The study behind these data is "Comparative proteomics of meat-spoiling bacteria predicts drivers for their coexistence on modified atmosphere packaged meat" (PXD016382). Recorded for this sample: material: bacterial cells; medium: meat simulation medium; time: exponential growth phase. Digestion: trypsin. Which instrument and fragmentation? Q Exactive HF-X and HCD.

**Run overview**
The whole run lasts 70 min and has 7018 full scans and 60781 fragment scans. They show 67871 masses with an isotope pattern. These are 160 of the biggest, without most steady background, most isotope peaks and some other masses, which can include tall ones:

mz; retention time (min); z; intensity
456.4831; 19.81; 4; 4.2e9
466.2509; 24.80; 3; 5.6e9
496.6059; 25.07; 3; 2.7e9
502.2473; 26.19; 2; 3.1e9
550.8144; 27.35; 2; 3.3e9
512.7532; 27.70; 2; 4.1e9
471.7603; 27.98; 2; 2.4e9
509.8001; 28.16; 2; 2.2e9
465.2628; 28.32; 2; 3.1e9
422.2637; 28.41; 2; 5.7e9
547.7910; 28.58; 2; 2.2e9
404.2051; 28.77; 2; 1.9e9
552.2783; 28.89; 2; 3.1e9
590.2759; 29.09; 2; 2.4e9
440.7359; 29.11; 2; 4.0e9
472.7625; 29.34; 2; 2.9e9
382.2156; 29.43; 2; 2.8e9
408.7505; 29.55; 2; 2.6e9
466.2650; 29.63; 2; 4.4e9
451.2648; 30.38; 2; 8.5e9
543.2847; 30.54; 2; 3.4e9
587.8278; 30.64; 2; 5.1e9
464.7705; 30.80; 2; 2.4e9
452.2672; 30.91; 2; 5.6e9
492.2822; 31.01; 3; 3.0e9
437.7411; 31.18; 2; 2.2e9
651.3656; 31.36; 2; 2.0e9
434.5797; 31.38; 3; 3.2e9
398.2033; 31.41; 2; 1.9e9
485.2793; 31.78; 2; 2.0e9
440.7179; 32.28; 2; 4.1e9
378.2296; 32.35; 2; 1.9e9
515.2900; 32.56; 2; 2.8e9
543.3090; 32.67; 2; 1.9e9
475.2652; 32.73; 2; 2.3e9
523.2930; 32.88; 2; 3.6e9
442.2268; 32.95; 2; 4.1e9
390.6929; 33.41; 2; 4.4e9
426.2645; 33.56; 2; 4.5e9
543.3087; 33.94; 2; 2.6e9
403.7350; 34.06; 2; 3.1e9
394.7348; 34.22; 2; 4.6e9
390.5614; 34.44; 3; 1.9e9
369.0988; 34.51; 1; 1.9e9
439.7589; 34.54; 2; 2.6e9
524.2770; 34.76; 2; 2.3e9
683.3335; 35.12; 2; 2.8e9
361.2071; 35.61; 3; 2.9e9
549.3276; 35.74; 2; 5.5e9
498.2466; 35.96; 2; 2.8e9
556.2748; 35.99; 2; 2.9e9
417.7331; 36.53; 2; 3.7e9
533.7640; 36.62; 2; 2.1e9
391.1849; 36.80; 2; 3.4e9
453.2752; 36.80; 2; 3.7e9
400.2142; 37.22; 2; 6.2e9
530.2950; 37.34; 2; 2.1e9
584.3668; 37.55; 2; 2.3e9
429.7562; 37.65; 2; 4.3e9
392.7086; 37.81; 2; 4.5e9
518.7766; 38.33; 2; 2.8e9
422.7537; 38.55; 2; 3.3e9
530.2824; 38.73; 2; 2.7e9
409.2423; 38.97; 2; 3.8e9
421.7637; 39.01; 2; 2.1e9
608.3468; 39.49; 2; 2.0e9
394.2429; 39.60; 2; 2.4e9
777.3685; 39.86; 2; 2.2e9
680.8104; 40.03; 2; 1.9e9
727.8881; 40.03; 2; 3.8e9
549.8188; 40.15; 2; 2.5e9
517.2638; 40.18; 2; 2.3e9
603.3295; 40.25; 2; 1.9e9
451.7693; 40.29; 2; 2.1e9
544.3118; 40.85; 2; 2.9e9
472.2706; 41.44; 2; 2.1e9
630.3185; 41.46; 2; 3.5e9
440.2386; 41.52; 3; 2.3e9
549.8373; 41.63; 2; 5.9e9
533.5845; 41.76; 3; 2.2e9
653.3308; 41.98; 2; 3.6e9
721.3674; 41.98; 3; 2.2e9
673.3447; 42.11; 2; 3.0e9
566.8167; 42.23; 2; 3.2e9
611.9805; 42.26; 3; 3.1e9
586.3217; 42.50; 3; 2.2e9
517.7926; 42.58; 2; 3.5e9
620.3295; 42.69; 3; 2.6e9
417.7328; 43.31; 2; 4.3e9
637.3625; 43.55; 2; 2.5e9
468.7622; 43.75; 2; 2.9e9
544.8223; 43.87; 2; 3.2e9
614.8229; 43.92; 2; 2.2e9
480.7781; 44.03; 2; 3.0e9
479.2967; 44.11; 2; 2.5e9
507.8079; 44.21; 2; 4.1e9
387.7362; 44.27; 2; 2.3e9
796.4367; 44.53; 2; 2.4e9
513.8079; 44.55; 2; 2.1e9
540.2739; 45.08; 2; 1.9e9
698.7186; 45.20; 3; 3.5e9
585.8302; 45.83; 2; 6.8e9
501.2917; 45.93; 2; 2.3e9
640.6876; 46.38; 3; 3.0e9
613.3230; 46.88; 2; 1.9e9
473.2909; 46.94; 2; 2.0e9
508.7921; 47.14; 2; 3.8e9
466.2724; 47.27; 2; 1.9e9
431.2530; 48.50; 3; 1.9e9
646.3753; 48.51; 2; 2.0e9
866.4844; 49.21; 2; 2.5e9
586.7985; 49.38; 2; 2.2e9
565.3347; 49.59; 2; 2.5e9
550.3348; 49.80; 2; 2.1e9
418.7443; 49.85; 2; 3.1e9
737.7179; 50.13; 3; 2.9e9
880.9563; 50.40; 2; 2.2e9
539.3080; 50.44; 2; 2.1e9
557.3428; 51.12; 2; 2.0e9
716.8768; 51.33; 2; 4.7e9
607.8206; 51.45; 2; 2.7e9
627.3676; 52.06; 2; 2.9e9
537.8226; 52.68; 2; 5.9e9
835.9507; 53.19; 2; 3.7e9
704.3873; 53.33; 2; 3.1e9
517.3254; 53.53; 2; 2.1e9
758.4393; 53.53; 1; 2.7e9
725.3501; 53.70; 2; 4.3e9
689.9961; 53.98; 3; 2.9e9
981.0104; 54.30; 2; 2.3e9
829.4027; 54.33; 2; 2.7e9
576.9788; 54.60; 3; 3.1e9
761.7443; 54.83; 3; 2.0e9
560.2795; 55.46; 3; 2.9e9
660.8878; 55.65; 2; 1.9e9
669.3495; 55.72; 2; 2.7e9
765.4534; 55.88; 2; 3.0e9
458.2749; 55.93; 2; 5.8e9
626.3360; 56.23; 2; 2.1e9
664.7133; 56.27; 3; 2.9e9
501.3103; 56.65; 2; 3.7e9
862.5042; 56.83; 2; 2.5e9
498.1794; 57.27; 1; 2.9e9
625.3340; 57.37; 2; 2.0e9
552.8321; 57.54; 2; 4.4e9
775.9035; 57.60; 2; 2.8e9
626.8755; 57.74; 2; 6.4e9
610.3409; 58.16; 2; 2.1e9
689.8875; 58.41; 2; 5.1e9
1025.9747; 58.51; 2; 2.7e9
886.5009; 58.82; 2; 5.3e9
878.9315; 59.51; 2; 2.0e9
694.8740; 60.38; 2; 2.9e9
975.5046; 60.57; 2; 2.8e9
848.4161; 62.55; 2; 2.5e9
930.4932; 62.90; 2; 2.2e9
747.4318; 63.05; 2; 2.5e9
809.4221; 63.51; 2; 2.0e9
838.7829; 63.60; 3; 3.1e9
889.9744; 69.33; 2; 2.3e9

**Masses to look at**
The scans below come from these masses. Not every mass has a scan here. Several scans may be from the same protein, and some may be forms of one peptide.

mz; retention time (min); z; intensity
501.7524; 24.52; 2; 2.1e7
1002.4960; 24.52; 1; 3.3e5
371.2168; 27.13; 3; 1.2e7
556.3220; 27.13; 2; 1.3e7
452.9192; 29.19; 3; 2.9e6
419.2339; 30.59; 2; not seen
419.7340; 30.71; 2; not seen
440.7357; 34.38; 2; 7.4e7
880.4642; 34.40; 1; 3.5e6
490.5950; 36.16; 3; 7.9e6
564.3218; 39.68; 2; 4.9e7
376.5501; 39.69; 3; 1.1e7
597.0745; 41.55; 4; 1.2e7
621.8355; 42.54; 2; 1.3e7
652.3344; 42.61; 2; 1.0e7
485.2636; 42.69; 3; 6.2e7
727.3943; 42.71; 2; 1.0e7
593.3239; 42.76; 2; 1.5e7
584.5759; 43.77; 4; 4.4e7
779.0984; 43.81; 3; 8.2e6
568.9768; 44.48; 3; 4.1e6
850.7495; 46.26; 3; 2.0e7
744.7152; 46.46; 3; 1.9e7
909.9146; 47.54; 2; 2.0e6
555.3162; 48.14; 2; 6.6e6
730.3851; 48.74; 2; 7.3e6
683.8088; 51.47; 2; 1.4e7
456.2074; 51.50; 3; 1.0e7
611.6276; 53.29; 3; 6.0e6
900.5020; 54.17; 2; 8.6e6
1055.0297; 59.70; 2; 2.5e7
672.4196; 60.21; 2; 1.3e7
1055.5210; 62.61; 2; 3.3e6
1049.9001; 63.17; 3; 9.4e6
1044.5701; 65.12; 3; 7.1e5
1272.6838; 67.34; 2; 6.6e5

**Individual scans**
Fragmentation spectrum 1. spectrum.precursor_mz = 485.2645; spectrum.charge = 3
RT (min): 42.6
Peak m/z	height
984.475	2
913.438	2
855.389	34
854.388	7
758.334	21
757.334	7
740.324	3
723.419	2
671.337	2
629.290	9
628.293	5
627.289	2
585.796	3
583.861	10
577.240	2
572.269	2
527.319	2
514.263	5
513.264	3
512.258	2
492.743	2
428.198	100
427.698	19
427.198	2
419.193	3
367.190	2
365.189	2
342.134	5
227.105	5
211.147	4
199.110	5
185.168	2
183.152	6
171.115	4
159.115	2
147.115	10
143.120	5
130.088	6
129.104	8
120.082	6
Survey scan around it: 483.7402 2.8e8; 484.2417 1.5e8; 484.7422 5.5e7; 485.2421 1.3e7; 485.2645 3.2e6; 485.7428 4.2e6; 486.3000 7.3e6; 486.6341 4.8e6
Ions assigned: 572.269 -> y4; 671.337 -> y5; 913.438 -> y7; 984.475 -> y8; 492.743 -> y8++; 585.796 -> y10++; 171.115 -> b2; 143.120 -> a2
Match: VALSVANQVMHER
Confidence in the match: 0.90

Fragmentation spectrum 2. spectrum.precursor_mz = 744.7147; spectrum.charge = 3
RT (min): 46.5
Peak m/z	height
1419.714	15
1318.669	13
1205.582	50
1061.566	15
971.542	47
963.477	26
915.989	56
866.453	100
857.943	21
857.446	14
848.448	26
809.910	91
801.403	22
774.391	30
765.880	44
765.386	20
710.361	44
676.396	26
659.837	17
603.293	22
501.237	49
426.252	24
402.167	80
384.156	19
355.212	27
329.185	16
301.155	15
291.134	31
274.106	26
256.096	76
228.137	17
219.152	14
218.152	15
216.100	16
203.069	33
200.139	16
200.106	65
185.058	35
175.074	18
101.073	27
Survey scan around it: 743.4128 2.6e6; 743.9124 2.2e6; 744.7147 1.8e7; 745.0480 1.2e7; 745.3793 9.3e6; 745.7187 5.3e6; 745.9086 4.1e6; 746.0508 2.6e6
Ions assigned: 218.152 -> y2; 355.212 -> y3; 426.252 -> y4; 676.396 -> y6; 848.448 -> y8; 963.477 -> y9; 1205.582 -> y11; 603.293 -> y11++; 1318.669 -> y12; 659.837 -> y12++; 1419.714 -> y13; 710.361 -> y13++; 774.391 -> y14++; 809.910 -> y15++; 866.453 -> y16++; 915.989 -> y17++; 203.069 -> b2; 274.106 -> b3; 402.167 -> b4; 501.237 -> b5; 765.386 -> y14-H2O++; 765.880 -> y14-NH3++; 801.403 -> y15-NH3++; 857.446 -> y16-H2O++; 857.943 -> y16-NH3++; 185.058 -> b2-H2O; 256.096 -> b3-H2O; 384.156 -> b4-H2O; 175.074 -> a2; 200.106 -> int. AQ; 228.137 -> int. QV; 301.155 -> int. AQT; 329.185 -> int. TIN; 101.073 -> imm(Q)
Match: DSAQVLAQTINQDGDHLAHAK
Confidence in the match: 0.99

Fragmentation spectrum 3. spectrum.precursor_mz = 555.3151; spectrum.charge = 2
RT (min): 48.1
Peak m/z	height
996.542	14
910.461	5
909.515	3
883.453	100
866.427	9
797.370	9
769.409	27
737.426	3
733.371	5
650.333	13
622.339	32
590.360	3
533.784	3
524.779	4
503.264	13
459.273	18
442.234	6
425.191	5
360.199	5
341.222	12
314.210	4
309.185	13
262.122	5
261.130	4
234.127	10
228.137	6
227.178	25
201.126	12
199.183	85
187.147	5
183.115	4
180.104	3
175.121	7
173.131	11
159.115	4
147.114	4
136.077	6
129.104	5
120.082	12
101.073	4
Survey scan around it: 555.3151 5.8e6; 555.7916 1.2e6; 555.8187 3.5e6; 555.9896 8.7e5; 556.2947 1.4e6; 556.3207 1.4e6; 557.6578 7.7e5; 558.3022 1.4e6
Ions assigned: 175.121 -> y1; 459.273 -> y4; 622.339 -> y5; 769.409 -> y6; 883.453 -> y7; 442.234 -> y7++; 996.542 -> y8; 227.178 -> b2; 341.222 -> b3; 866.427 -> y7-NH3; 199.183 -> a2; 228.137 -> int. IN; 234.127 -> int. NF-CO; 262.122 -> int. NF; 425.191 -> int. NFY; 120.082 -> imm(F); 136.077 -> imm(Y)
Match: IINFYVNAR
Confidence in the match: 0.99

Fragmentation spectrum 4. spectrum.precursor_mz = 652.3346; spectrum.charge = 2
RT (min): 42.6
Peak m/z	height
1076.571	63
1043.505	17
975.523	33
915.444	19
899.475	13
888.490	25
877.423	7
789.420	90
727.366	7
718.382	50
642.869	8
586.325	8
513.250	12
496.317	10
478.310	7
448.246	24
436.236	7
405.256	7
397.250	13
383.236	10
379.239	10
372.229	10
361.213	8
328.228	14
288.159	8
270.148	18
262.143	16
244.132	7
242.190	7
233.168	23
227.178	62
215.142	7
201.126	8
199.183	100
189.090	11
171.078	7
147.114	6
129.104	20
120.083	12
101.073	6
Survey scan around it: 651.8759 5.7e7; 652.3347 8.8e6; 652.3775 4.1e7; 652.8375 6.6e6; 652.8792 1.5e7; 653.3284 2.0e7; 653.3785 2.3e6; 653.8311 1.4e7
Ions assigned: 436.236 -> y4; 727.366 -> y6; 915.444 -> y8; 1043.505 -> y9; 513.250 -> y9-H2O++; 233.168 -> a2; 120.083 -> imm(F)
Match: FIQSTYQGFGR
Confidence in the match: 0.90

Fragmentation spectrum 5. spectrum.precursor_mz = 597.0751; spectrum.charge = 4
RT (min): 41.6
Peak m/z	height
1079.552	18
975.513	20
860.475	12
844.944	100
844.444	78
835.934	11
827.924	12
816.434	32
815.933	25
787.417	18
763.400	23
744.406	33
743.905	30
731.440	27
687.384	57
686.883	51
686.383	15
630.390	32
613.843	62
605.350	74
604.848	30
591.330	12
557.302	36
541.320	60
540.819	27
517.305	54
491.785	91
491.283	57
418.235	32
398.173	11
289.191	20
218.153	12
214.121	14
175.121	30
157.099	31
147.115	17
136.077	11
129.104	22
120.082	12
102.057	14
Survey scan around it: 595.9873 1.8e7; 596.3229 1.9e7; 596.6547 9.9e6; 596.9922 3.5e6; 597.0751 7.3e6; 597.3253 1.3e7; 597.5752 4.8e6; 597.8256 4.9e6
Ions assigned: 147.115 -> y1; 218.153 -> y2; 289.191 -> y3; 418.235 -> y4; 517.305 -> y5; 630.390 -> y6; 731.440 -> y7; 860.475 -> y8; 975.513 -> y9; 591.330 -> b6; 613.843 -> b12++; 763.400 -> b15++; 827.924 -> b16++; 129.104 -> y1-H2O; 1079.552 -> y21-NH3++; 102.057 -> imm(E)
Match: IPGSHVIIHSANPSDETLVEAAK
Confidence in the match: 0.99

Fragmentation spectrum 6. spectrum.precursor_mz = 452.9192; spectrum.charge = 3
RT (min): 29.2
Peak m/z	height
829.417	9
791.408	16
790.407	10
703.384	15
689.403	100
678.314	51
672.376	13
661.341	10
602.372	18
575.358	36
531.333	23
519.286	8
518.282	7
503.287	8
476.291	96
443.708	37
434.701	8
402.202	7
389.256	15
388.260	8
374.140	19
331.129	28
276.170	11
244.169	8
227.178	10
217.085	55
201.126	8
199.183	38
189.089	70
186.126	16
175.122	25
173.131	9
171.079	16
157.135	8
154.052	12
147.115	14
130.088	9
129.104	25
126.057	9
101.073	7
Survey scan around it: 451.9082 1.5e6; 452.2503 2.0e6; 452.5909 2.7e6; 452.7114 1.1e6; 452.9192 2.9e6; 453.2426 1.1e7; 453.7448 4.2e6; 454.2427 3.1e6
Ions assigned: 175.122 -> y1; 531.333 -> y5; 602.372 -> y6
Match: ERVNQQAGSLVR
Confidence in the match: 0.90

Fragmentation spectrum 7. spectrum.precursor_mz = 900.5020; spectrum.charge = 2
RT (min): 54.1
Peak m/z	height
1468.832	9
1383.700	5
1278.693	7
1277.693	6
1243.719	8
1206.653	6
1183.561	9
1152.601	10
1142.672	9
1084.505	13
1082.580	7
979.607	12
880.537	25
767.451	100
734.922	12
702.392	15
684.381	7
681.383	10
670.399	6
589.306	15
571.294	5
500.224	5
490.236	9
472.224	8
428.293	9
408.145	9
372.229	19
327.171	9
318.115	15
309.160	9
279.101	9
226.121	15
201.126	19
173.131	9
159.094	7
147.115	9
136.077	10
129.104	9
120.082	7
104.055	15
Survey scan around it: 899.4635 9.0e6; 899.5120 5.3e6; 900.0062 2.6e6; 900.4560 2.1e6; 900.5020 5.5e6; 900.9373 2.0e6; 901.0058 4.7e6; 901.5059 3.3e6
Ions assigned: 147.115 -> y1; 670.399 -> y6; 767.451 -> y7; 880.537 -> y8; 979.607 -> y9; 1142.672 -> y10; 1243.719 -> y11; 1468.832 -> y14; 734.922 -> y14++; 201.126 -> b2; 129.104 -> y1-H2O; 173.131 -> a2; 226.121 -> int. PGA; 327.171 -> int. PGAT; 490.236 -> int. PGATY; 589.306 -> int. PGATYV; 104.055 -> imm(M); 136.077 -> imm(Y)
Match: SLMPGATYVLPPAQNLK
Confidence in the match: 0.99

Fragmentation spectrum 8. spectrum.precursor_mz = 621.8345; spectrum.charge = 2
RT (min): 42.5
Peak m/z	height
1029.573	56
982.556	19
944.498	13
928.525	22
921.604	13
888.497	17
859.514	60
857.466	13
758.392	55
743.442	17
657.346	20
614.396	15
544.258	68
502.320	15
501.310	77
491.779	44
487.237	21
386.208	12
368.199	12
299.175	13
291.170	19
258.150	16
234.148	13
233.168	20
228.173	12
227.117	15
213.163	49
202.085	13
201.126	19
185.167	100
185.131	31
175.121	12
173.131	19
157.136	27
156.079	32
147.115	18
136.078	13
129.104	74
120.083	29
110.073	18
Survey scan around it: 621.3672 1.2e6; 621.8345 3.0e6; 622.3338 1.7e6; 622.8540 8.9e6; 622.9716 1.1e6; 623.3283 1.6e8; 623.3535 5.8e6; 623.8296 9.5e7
Ions assigned: 156.079 -> y1; 227.117 -> y2; 487.237 -> y4; 544.258 -> y5; 657.346 -> y6; 758.392 -> y7; 857.466 -> y8; 944.498 -> y9; 185.131 -> b2; 299.175 -> b3; 386.208 -> b4; 368.199 -> b4-H2O; 157.136 -> a2; 110.073 -> imm(H); 136.078 -> imm(Y)
Match: LANSVTIGPYAH
Confidence in the match: 0.99

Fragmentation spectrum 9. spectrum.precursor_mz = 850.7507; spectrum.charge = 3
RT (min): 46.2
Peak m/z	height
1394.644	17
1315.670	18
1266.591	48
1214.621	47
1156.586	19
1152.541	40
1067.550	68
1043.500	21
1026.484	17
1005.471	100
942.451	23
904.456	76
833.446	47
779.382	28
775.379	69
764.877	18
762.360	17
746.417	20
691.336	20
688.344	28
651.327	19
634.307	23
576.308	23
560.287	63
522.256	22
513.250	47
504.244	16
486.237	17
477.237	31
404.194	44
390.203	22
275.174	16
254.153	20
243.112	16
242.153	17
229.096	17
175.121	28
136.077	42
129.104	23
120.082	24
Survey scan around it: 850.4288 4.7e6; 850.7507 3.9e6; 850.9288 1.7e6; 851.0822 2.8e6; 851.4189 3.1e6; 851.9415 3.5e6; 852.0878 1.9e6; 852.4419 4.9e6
Ions assigned: 175.121 -> y1; 404.194 -> y3; 560.287 -> y5; 688.344 -> y6; 775.379 -> y7; 1005.471 -> y9; 1152.541 -> y10; 1266.591 -> y11; 1394.644 -> y12; 651.327 -> b6; 779.382 -> b8; 942.451 -> b9; 1043.500 -> b10; 522.256 -> b10++; 1156.586 -> b11; 486.237 -> y4-NH3; 762.360 -> b8-NH3; 1026.484 -> b10-NH3; 513.250 -> b10-H2O++; 634.307 -> b12-NH3++; 691.336 -> b13-NH3++; 764.877 -> b14-NH3++; 242.153 -> int. QI; 243.112 -> int. QN; 120.082 -> imm(F); 136.077 -> imm(Y)
Match: QSGHQIGAYTLQNFTESQGVNDR
Confidence in the match: 0.99

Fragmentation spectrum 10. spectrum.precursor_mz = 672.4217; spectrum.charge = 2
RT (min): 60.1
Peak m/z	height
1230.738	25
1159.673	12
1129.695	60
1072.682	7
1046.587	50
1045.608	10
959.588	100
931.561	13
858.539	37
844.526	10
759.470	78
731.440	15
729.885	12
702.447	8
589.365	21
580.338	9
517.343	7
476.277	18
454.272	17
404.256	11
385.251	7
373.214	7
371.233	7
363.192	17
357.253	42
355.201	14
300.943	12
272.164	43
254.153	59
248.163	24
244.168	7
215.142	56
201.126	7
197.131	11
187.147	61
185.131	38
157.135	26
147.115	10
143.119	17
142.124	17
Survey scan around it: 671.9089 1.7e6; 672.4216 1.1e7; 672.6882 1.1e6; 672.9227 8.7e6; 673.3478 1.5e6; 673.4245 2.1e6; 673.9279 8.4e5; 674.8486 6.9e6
Ions assigned: -
Match: unassigned

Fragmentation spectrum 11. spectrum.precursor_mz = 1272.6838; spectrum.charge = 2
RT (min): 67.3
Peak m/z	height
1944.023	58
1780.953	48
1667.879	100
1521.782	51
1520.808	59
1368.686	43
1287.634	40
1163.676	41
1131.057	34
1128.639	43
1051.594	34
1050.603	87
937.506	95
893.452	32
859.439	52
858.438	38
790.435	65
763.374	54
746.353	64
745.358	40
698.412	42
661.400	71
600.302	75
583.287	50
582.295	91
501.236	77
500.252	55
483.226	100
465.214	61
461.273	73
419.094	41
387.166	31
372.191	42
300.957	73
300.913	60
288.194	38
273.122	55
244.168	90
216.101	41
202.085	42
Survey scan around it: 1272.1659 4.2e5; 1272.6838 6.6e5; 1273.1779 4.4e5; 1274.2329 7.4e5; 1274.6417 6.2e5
Ions assigned: 461.273 -> y4; 661.400 -> y6; 790.435 -> y7; 937.506 -> y8; 1050.603 -> y9; 1163.676 -> y10; 1520.808 -> y13; 1667.879 -> y14; 1780.953 -> y15; 1944.023 -> y16; 501.236 -> b5; 600.302 -> b6; 763.374 -> b7; 483.226 -> b5-H2O; 582.295 -> b6-H2O; 583.287 -> b6-NH3; 745.358 -> b7-H2O; 746.353 -> b7-NH3; 858.438 -> b8-H2O; 859.439 -> b8-NH3; 216.101 -> int. NT; 273.122 -> int. NTG; 372.191 -> int. VNTG
Match: EVNTGVYIFDNQLLFESLSQVK via the M+1 peak
Confidence in the match: 0.90

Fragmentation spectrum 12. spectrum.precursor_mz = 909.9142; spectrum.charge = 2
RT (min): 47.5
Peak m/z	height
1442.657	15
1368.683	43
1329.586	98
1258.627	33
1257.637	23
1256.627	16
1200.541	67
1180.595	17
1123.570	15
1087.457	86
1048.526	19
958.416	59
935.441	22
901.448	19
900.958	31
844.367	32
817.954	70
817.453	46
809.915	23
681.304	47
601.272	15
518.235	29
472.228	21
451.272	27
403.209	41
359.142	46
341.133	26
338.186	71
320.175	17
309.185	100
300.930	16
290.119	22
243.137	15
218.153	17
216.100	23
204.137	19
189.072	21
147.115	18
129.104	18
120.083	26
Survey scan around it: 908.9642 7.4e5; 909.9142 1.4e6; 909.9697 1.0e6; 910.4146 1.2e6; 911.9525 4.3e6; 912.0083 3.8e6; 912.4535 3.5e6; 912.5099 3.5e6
Ions assigned: 403.209 -> y3; 518.235 -> y4; 681.304 -> y5; 844.367 -> y6; 958.416 -> y7; 1087.457 -> y8; 1200.541 -> y9; 1329.586 -> y10; 1442.657 -> y11; 189.072 -> b2; 290.119 -> b3; 359.142 -> b4-H2O; 472.228 -> b5-H2O; 601.272 -> b6-H2O; 243.137 -> int. IE
Match: GMTSIEIENYYDNNR
Confidence in the match: 0.99

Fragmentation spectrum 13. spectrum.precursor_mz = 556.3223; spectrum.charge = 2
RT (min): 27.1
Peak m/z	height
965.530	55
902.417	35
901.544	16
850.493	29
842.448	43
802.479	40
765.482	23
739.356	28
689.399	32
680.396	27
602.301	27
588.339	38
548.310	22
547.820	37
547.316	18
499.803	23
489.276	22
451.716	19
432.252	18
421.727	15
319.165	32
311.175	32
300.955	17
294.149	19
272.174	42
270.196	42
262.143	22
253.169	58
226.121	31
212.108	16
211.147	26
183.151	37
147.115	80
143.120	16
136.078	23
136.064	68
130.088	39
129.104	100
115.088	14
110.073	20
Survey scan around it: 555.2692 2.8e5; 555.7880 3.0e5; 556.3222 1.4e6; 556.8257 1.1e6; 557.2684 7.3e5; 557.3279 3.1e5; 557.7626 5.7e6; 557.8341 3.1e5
Ions assigned: 147.115 -> y1; 262.143 -> y2; 319.165 -> y3; 432.252 -> y4; 842.448 -> y8; 421.727 -> y8++; 270.196 -> b2; 680.396 -> b6; 850.493 -> b8; 965.530 -> b9; 129.104 -> y1-H2O; 130.088 -> y1-NH3; 253.169 -> b2-NH3; 547.316 -> prec-H2O++
Match: LRPQANLGDK
Confidence in the match: 0.99

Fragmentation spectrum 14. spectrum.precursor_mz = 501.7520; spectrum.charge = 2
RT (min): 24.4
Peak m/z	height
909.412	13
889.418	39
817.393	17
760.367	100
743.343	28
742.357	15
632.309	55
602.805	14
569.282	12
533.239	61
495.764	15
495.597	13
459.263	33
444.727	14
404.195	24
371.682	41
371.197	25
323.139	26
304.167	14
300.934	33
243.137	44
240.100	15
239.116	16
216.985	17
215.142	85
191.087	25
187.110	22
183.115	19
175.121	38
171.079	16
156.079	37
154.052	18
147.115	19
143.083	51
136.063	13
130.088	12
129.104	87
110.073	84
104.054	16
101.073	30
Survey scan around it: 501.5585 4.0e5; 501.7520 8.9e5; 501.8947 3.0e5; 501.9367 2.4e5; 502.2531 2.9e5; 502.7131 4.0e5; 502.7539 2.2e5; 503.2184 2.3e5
Ions assigned: 175.121 -> y1; 404.195 -> y3; 533.239 -> y4; 632.309 -> y5; 760.367 -> y6; 889.418 -> y7; 243.137 -> b2; 371.197 -> b3; 742.357 -> y6-H2O; 743.343 -> y6-NH3; 371.682 -> y6-H2O++; 215.142 -> a2; 101.073 -> imm(Q)
Match: IEQVENDR
Confidence in the match: 0.99

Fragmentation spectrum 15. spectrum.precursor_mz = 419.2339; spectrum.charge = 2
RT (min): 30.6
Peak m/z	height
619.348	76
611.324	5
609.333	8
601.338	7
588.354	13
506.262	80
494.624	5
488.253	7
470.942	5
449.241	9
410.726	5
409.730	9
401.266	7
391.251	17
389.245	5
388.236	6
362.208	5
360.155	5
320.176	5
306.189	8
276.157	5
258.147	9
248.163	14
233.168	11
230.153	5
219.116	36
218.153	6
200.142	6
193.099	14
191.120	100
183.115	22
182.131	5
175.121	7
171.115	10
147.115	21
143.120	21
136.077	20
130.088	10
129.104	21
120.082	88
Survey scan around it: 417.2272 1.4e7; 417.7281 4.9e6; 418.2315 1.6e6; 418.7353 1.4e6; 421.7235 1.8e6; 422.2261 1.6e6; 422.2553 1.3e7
Ions assigned: 147.115 -> y1; 248.163 -> y2; 362.208 -> y3; 449.241 -> y4; 506.262 -> y5; 619.348 -> y6; 219.116 -> b2; 129.104 -> y1-H2O; 130.088 -> y1-NH3; 230.153 -> y2-H2O; 488.253 -> y5-H2O; 601.338 -> y6-H2O; 191.120 -> a2; 143.120 -> int. IG-CO; 171.115 -> int. IG; 258.147 -> int. IGS; 360.155 -> int. GSNT; 120.082 -> imm(F)
Match: AFIGSNTK
Confidence in the match: 0.98

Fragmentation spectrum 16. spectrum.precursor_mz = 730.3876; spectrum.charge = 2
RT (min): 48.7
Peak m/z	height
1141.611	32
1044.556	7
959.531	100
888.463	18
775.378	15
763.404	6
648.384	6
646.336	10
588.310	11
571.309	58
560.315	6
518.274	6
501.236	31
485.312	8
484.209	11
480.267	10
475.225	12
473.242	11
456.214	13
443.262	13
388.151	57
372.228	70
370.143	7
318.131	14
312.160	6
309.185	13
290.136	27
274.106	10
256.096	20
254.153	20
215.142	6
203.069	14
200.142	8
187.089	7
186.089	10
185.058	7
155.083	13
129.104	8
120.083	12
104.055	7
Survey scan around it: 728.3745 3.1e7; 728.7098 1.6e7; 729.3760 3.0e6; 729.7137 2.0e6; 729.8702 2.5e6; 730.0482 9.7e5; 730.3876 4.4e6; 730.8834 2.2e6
Ions assigned: 372.228 -> y4; 485.312 -> y5; 648.384 -> y6; 763.404 -> y7; 959.531 -> y9; 480.267 -> y9++; 203.069 -> b2; 274.106 -> b3; 388.151 -> b4; 501.236 -> b5; 129.104 -> y1-H2O; 185.058 -> b2-H2O; 256.096 -> b3-H2O; 370.143 -> b4-H2O; 484.209 -> b5-NH3; 473.242 -> a5; 186.089 -> int. AN; 312.160 -> int. PVD; 475.225 -> int. PVDY; 588.310 -> int. PVDYL
Match: DSANIPVDYLPAGK
Confidence in the match: 0.99
Probably mixed in: MWPGVIEQTANGR (2+, m/z 729.87): 318.131 -> b2; 518.274 -> y5; 646.336 -> y6; 775.378 -> y7; 888.463 -> y8; 1044.556 -> y10; 1141.611 -> y11

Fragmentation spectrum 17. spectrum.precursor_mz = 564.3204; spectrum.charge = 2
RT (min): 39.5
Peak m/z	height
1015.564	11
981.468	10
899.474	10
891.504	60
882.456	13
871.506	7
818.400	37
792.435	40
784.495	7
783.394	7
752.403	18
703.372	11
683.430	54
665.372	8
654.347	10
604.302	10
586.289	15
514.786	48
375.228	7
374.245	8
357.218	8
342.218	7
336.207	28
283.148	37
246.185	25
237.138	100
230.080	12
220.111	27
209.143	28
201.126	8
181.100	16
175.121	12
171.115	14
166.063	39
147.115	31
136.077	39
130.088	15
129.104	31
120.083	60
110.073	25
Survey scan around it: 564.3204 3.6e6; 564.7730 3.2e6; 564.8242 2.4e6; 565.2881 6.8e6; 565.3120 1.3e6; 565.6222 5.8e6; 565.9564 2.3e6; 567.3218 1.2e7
Ions assigned: 147.115 -> y1; 246.185 -> y2; 375.228 -> y3; 792.435 -> y7; 891.504 -> y8; 514.786 -> y9++; 237.138 -> b2; 336.207 -> b3; 654.347 -> b6; 882.456 -> b8; 129.104 -> y1-H2O; 130.088 -> y1-NH3; 357.218 -> y3-H2O; 209.143 -> a2; 110.073 -> imm(H); 120.083 -> imm(F)
Match: VHVGNFVEVK
Confidence in the match: 0.99
Probably mixed in: FYDVDDGAVK (2+, m/z 564.77): 374.245 -> y4; 604.302 -> y6; 703.372 -> y7; 818.400 -> y8; 981.468 -> y9

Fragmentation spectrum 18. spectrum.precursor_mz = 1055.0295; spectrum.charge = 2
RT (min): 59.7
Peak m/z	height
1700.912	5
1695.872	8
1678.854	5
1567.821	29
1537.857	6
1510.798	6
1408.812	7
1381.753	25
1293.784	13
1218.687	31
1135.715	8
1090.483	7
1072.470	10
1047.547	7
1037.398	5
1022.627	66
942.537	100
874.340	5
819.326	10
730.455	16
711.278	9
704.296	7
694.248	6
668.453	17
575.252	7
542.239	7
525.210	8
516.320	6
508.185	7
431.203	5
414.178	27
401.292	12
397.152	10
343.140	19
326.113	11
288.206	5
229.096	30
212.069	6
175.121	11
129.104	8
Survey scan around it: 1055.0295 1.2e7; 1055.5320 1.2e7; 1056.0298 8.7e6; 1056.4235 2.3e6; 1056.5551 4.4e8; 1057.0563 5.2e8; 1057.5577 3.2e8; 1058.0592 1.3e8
Ions assigned: 175.121 -> y1; 288.206 -> y2; 401.292 -> y3; 516.320 -> y4; 730.455 -> y6; 942.537 -> y8; 1218.687 -> y10; 1381.753 -> y11; 1510.798 -> y12; 1567.821 -> y13; 1695.872 -> y14; 229.096 -> b2; 343.140 -> b3; 414.178 -> b4; 542.239 -> b5; 1678.854 -> y14-NH3; 212.069 -> b2-NH3; 326.113 -> b3-NH3; 397.152 -> b4-NH3; 525.210 -> b5-NH3; 711.278 -> b7-NH3; 874.340 -> b8-NH3
Match: NNNAQGEYYLPDTLDILR
Confidence in the match: 0.99

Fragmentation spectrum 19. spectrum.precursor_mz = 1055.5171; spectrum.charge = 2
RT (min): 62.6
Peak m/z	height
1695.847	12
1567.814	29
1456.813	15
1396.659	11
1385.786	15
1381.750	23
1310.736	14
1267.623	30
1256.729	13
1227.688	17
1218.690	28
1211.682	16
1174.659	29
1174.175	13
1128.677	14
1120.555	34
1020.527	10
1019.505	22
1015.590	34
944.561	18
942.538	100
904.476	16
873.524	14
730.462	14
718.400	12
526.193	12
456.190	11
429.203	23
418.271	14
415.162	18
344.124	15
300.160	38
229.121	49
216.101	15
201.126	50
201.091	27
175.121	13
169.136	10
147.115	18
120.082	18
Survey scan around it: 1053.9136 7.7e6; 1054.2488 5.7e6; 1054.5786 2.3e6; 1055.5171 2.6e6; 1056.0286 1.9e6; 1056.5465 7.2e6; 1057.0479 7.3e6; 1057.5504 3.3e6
Ions assigned: 175.121 -> y1; 730.462 -> y6; 942.538 -> y8; 1218.690 -> y10; 1381.750 -> y11; 1567.814 -> y13; 344.124 -> b3; 415.162 -> b4; 526.193 -> b5-NH3
Match: NN(+0.98)NAQGEYYLPDTLDILR
Confidence in the match: 0.40
Alternatives: N(+0.98)NNAQGEYYLPDTLDILR [0.25]; NNN(+0.98)AQGEYYLPDTLDILR [0.20]
The doubt is over which residue is modified.

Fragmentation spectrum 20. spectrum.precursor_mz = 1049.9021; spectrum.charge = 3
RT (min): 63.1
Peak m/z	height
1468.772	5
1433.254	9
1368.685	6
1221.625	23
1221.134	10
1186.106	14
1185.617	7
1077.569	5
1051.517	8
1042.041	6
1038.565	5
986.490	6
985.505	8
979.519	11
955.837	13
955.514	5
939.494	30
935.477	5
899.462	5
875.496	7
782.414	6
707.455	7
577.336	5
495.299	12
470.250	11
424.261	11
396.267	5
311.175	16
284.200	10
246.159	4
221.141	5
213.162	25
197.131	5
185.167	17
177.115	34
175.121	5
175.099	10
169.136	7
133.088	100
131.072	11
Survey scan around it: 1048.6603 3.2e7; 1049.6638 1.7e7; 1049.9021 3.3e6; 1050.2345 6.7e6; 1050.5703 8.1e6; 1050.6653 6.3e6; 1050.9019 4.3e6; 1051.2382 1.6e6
Ions assigned: 175.121 -> y1; 246.159 -> y2; 939.494 -> y9; 470.250 -> y9++; 1038.565 -> y10; 1368.685 -> y13; 899.462 -> y18++; 985.505 -> y20++; 1042.041 -> y21++; 1077.569 -> y22++; 1221.134 -> y25++; 213.162 -> b2; 284.200 -> b3; 707.455 -> b7; 875.496 -> y9-CH4SO; 577.336 -> b6-NH3; 185.167 -> a2; 311.175 -> int. PVN; 424.261 -> int. PVNI; 495.299 -> int. PVNIA; 1221.625 -> y25++ 13C
Match: IVAPVNIASEAITAAGSTITNDVPGHAM(+15.99)AIAR
Confidence in the match: 0.90

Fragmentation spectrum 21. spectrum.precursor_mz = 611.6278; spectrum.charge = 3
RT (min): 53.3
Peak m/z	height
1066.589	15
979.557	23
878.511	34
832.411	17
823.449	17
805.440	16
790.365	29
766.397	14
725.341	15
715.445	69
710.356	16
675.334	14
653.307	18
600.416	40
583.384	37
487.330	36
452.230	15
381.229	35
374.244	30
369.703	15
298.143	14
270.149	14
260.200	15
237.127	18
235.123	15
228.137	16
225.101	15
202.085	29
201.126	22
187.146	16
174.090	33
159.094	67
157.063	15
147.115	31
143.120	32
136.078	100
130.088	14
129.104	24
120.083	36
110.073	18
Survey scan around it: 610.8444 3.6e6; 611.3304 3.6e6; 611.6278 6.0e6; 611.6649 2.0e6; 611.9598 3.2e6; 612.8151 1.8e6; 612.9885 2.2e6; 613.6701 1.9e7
Ions assigned: 147.115 -> y1; 381.229 -> y3; 675.334 -> y5; 790.365 -> y6; 710.356 -> b6; 129.104 -> y1-H2O; 130.088 -> y1-NH3; 110.073 -> imm(H); 120.083 -> imm(F); 136.078 -> imm(Y); 159.094 -> imm(W)
Match: (-17.03)-QINKENFWDYMPHK
Confidence in the match: 0.80
Probably mixed in: NSLSHNLSTYDLLNIK (3+, m/z 611.33): 202.085 -> b2; 260.200 -> y2; 374.244 -> y3; 487.330 -> y4; 600.416 -> y5; 653.307 -> b6; 715.445 -> y6; 766.397 -> b7; 878.511 -> y7; 979.557 -> y8; 1066.589 -> y9

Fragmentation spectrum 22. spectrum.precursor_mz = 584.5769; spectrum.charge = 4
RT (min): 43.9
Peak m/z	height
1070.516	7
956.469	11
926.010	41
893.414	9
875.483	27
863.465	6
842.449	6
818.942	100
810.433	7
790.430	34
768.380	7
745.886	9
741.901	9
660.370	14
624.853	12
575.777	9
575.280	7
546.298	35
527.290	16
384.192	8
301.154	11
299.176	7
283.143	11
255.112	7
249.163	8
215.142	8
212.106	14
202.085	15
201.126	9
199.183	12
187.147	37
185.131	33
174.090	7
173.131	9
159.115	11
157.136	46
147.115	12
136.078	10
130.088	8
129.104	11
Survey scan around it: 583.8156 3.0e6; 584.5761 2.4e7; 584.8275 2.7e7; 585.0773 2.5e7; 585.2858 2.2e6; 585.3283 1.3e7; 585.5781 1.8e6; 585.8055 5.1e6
Ions assigned: 147.115 -> y1; 546.298 -> y5; 842.449 -> y8; 624.853 -> y11++; 660.370 -> y12++; 741.901 -> y13++; 790.430 -> y14++; 527.290 -> y14+++; 818.942 -> y15++; 875.483 -> y16++; 926.010 -> y17++; 185.131 -> b2; 299.176 -> b3; 129.104 -> y1-H2O; 130.088 -> y1-NH3; 301.154 -> y3-H2O; 810.433 -> y15-NH3++; 157.136 -> a2; 173.131 -> int. VT-CO; 174.090 -> int. NS-CO; 187.147 -> int. TI-CO; 201.126 -> int. VT; 202.085 -> int. NS; 215.142 -> int. TI; 136.078 -> imm(Y)
Match: LANSVTIGPYAHLRPQANLGDK
Confidence in the match: 0.99

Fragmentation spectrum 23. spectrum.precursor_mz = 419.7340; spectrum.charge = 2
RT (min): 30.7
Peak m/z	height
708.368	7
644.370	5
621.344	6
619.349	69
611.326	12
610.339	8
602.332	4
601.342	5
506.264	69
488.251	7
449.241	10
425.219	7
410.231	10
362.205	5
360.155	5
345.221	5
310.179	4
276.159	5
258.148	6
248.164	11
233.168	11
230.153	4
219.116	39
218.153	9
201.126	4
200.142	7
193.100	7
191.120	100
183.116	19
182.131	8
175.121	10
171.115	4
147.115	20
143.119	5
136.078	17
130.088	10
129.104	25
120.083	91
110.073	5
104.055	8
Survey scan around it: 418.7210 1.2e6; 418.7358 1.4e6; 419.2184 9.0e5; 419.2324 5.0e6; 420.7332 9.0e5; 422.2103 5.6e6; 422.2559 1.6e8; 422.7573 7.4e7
Ions assigned: 147.115 -> y1; 248.164 -> y2; 362.205 -> y3; 449.241 -> y4; 506.264 -> y5; 619.349 -> y6; 310.179 -> y6++; 219.116 -> b2; 129.104 -> y1-H2O; 130.088 -> y1-NH3; 230.153 -> y2-H2O; 488.251 -> y5-H2O; 601.342 -> y6-H2O; 191.120 -> a2; 410.231 -> prec-H2O++; 143.119 -> int. IG-CO; 171.115 -> int. IG; 258.148 -> int. IGS; 360.155 -> int. GSNT; 120.083 -> imm(F)
Match: AFIGSNTK via the M+1 peak
Confidence in the match: 0.99

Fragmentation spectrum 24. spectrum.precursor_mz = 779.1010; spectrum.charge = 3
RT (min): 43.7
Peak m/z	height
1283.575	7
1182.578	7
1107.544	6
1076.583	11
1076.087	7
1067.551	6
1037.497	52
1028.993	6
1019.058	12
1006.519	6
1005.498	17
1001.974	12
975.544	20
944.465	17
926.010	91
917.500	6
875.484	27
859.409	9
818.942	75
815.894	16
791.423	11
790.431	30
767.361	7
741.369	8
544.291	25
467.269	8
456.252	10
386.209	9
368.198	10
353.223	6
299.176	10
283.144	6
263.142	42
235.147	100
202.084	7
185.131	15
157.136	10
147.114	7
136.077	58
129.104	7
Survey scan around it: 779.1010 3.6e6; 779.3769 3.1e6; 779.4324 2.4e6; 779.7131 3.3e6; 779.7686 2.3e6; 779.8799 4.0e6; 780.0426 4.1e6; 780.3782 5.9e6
The same neutral mass as scan 22, at another charge and at about the same time. Recurring here: that scan's b2, b3, y1, y14++, y15++, y16++ and y17++.
Ions assigned: 147.114 -> y1; 790.431 -> y14++; 818.942 -> y15++; 875.484 -> y16++; 926.010 -> y17++; 975.544 -> y18++; 1019.058 -> y19++; 1076.087 -> y20++; 185.131 -> b2; 299.176 -> b3; 386.209 -> b4; 129.104 -> y1-H2O; 917.500 -> y17-NH3++; 368.198 -> b4-H2O; 467.269 -> b5-H2O; 157.136 -> a2; 202.084 -> int. NS; 136.077 -> imm(Y); 1076.583 -> y20++ 13C
Match: LANSVTIGPYAHLRPQANLGDK
Confidence in the match: 0.90

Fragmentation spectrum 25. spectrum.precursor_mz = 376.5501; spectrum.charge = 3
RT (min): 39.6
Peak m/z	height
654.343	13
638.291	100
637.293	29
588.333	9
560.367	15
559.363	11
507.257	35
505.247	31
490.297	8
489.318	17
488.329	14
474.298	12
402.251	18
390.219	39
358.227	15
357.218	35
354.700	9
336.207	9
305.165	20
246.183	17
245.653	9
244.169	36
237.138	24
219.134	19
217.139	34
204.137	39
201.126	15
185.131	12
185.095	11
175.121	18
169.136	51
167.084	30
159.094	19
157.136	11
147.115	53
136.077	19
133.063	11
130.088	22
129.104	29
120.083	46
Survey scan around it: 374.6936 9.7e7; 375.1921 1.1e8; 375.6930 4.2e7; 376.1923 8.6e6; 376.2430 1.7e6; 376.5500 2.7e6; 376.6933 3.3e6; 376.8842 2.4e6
Same neutral mass as scan 17, in a different charge state and at about the same time. Shared peaks include scan 17's b2, b3, b6, y1 and y2.
Ions assigned: 147.115 -> y1; 246.183 -> y2; 474.298 -> y4; 237.138 -> b2; 336.207 -> b3; 654.343 -> b6; 129.104 -> y1-H2O; 130.088 -> y1-NH3; 357.218 -> y3-H2O; 120.083 -> imm(F)
Match: VHVGNFVEVK
Confidence in the match: 0.99

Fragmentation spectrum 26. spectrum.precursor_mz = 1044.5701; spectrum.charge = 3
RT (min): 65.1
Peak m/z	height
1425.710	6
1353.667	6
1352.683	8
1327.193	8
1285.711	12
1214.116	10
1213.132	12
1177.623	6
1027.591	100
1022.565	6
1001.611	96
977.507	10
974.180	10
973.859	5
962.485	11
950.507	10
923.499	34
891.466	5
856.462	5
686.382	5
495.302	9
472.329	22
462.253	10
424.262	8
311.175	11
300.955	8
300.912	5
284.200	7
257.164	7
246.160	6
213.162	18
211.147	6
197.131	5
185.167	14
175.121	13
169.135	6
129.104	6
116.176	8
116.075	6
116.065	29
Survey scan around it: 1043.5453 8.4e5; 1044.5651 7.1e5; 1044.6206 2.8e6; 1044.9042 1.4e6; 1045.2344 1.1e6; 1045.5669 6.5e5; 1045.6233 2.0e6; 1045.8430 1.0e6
Against scan 20, this peptide measures about 16.00 Da lighter. Recurring here: that scan's b2, b3, y1 and y2. Shifted by that mass, divided by the ion's charge: scan 20's y9 to 923.499, y9++ to 462.253, y10 to 1022.565, y13 to 1352.683, y18++ to 891.466.
Ions assigned: 175.121 -> y1; 246.160 -> y2; 923.499 -> y9; 462.253 -> y9++; 1022.565 -> y10; 1352.683 -> y13; 891.466 -> y18++; 977.507 -> y20++; 1213.132 -> y25++; 213.162 -> b2; 284.200 -> b3; 185.167 -> a2; 311.175 -> int. PVN; 424.262 -> int. PVNI; 495.302 -> int. PVNIA
Match: IVAPVNIASEAITAAGSTITNDVPGHAMAIAR
Confidence in the match: 0.90

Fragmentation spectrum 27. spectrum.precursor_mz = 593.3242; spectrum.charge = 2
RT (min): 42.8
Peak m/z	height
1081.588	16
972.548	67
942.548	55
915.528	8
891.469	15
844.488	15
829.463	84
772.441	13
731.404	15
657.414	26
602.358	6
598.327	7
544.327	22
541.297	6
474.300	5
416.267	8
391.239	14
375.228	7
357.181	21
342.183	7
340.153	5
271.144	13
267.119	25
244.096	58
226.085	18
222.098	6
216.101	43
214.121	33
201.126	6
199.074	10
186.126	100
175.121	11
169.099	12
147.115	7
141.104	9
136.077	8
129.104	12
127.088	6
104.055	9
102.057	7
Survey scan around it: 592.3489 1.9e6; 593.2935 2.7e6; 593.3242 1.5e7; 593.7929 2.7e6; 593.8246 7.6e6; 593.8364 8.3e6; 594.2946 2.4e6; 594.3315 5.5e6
Ions assigned: 175.121 -> y1; 416.267 -> y3; 544.327 -> y4; 657.414 -> y5; 772.441 -> y6; 829.463 -> y7; 942.548 -> y8; 244.096 -> b2; 357.181 -> b3; 226.085 -> b2-H2O; 340.153 -> b3-NH3; 216.101 -> a2; 102.057 -> imm(E)
Match: NELGDIQQIR
Confidence in the match: 0.99
Probably mixed in: NVGAIEQVVEK (2+, m/z 593.33): 147.115 -> y1; 214.121 -> b2; 271.144 -> b3; 342.183 -> b4; 375.228 -> y3; 474.300 -> y4; 602.358 -> y5; 731.404 -> y6; 844.488 -> y7; 915.528 -> y8; 972.548 -> y9

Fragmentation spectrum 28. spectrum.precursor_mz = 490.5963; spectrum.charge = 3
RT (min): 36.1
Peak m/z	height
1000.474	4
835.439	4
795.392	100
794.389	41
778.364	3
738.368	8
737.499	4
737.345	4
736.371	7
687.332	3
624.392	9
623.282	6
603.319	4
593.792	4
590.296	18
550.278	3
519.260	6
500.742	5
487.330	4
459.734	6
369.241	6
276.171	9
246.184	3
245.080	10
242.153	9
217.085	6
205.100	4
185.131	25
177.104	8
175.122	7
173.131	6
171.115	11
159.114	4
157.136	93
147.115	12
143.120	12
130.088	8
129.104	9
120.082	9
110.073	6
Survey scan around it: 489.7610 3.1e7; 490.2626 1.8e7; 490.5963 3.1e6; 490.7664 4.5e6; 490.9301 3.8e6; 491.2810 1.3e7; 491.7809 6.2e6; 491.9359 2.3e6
Relative to scan 1, this peptide measures about 16.00 Da heavier. Shared peaks include scan 1's b2. Shifted by that mass, divided by the ion's charge: scan 1's y5 to 687.332, y8 to 1000.474, y8++ to 500.742, y10++ to 593.792.
Ions assigned: 175.122 -> y1; 687.332 -> y5; 1000.474 -> y8; 500.742 -> y8++; 550.278 -> y9++; 593.792 -> y10++; 171.115 -> b2; 143.120 -> a2; 110.073 -> imm(H)
Match: VALSVANQVM(+15.99)HER
Confidence in the match: 0.90
Probably mixed in: DELHQIVK (2+, m/z 491.28): 147.115 -> y1; 245.080 -> b2; 246.184 -> y2; 487.330 -> y4; 623.282 -> b5; 624.392 -> y5; 736.371 -> b6; 835.439 -> b7

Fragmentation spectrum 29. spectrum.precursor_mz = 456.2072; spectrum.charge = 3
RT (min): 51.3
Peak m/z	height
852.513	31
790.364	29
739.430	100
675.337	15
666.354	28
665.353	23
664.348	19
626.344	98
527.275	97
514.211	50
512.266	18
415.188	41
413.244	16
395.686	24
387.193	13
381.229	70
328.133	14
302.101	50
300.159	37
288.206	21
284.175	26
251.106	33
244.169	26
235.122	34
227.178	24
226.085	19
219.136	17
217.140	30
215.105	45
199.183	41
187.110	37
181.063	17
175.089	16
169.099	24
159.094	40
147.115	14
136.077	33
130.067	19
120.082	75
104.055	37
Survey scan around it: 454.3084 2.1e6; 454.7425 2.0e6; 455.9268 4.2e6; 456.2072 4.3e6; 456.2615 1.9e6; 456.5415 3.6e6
Ions assigned: 147.115 -> y1; 284.175 -> y2; 381.229 -> y3; 512.266 -> y4; 675.337 -> y5; 790.364 -> y6; 395.686 -> y6++; 226.085 -> b2-H2O; 104.055 -> imm(M); 120.082 -> imm(F); 136.077 -> imm(Y); 159.094 -> imm(W)
Match: ENFWDYMPHK
Confidence in the match: 0.99

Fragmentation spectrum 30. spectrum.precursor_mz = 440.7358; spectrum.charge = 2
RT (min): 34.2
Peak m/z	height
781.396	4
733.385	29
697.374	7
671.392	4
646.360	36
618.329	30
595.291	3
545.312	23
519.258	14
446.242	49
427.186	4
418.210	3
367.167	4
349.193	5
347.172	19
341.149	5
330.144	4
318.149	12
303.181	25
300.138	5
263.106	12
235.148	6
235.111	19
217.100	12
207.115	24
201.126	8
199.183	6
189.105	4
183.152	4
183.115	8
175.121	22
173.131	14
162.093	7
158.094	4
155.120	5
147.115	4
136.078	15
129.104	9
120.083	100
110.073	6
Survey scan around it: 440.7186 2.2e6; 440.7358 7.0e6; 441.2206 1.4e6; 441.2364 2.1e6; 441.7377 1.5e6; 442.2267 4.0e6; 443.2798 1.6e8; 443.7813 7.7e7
Ions assigned: 175.121 -> y1; 347.172 -> y3; 446.242 -> y4; 545.312 -> y5; 646.360 -> y6; 235.111 -> b2; 158.094 -> y1-NH3; 330.144 -> y3-NH3; 217.100 -> b2-H2O; 318.149 -> b3-H2O; 207.115 -> a2; 173.131 -> int. TV-CO; 183.115 -> int. TV-H2O; 201.126 -> int. TV; 120.083 -> imm(F)
Match: FSTVVGDR
Confidence in the match: 0.99

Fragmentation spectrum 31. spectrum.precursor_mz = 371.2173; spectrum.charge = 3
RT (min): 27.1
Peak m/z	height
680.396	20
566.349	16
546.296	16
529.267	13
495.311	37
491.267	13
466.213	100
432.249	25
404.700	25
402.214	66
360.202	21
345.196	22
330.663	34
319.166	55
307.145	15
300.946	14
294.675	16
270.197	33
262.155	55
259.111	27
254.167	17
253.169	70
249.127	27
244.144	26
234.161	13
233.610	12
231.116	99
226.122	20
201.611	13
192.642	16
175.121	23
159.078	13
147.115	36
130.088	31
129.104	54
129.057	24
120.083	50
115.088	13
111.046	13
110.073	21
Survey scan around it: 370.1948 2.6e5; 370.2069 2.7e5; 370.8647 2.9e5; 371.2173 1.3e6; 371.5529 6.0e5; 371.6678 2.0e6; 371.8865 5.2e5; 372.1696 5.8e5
Same neutral mass as scan 13, in a different charge state and at about the same time. Recurring here: scan 13's b2, b6, y1, y3 and y4.
Ions assigned: 147.115 -> y1; 319.166 -> y3; 432.249 -> y4; 546.296 -> y5; 270.197 -> b2; 495.311 -> b4; 566.349 -> b5; 680.396 -> b6; 129.104 -> y1-H2O; 130.088 -> y1-NH3; 529.267 -> y5-NH3; 491.267 -> y9-NH3++; 253.169 -> b2-NH3; 175.121 -> b3-H2O++
Match: LRPQANLGDK
Confidence in the match: 0.99

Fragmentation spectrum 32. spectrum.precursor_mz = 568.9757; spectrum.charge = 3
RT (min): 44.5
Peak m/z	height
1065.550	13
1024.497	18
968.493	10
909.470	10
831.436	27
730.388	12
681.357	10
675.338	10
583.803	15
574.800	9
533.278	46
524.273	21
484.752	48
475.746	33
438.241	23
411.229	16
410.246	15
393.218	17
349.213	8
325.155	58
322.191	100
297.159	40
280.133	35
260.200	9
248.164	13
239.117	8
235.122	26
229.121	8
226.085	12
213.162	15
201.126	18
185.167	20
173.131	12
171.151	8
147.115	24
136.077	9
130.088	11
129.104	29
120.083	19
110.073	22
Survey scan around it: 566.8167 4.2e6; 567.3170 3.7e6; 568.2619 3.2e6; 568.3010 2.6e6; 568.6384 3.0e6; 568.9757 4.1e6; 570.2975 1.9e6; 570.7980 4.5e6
Ions assigned: 147.115 -> y1; 260.200 -> y2; 675.338 -> y6; 129.104 -> y1-H2O; 130.088 -> y1-NH3; 248.164 -> b5-H2O++
Match: KLLGTLDDATNADDLK via the M+2 peak
Confidence in the match: 0.60

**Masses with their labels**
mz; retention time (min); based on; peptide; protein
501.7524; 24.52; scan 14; IEQVENDR; rqcH
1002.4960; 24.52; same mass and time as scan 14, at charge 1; IEQVENDR; rqcH
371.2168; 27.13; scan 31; LRPQANLGDK; glmU
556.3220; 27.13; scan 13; LRPQANLGDK; glmU
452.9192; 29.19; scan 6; ERVNQQAGSLVR; rqcH
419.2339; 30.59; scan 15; AFIGSNTK; glmU
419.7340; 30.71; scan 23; AFIGSNTK via the M+1 peak; glmU
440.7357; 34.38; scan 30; FSTVVGDR; glmU
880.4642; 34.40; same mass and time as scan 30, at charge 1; FSTVVGDR; glmU
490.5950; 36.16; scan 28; VALSVANQVM(+15.99)HER; glmU
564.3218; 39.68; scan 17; VHVGNFVEVK; glmU
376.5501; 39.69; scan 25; VHVGNFVEVK; glmU
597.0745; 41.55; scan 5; IPGSHVIIHSANPSDETLVEAAK; rqcH
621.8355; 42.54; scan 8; LANSVTIGPYAH; glmU
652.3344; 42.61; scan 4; FIQSTYQGFGR; rqcH
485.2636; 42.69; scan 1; VALSVANQVMHER; glmU
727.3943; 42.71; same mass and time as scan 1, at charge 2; VALSVANQVMHER; glmU
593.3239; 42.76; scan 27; NELGDIQQIR; rqcH
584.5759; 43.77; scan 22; LANSVTIGPYAHLRPQANLGDK; glmU
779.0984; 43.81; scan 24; LANSVTIGPYAHLRPQANLGDK; glmU
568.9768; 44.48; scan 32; KLLGTLDDATNADDLK via the M+2 peak (uncertain); rqcH, if the peptide is right
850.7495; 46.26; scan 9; QSGHQIGAYTLQNFTESQGVNDR; glmU
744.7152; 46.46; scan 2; DSAQVLAQTINQDGDHLAHAK; rqcH
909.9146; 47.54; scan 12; GMTSIEIENYYDNNR; rqcH
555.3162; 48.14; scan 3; IINFYVNAR; rqcH
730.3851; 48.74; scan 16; DSANIPVDYLPAGK; rqcH
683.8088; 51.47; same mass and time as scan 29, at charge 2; ENFWDYMPHK; glmU
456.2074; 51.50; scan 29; ENFWDYMPHK; glmU
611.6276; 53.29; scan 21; (-17.03)-QINKENFWDYMPHK (uncertain); glmU, if the peptide is right
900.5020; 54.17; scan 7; SLMPGATYVLPPAQNLK; rqcH
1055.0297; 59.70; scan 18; NNNAQGEYYLPDTLDILR; glmU
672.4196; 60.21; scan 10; not assigned; -
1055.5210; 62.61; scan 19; NN(+0.98)NAQGEYYLPDTLDILR (site uncertain); glmU
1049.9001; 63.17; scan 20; IVAPVNIASEAITAAGSTITNDVPGHAM(+15.99)AIAR; glmU
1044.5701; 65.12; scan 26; IVAPVNIASEAITAAGSTITNDVPGHAMAIAR; glmU
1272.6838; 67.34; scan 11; EVNTGVYIFDNQLLFESLSQVK via the M+1 peak; glmU

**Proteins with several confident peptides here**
- Scans 1, 8, 9, 11, 13, 15, 17, 18, 19, 20, 22, 23, 24, 25, 26, 28, 29, 30 and 31: 12 peptides of Bifunctional protein GlmU (glmU, A0AB35G1A0). These scans cover residues 169-244, 321-352, 394-441 and 448-457 of its 457 residues. Scan 21 may belong here too.
- Scans 2, 3, 4, 5, 6, 7, 12, 14, 16 and 27: 10 peptides of Rqc2 homolog RqcH (rqcH, A0AB35FWZ1). These scans cover residues 91-117, 155-171, 197-228, 284-295, 341-355, 485-507 and 517-530 of its 565 residues. Scan 32 may belong here too.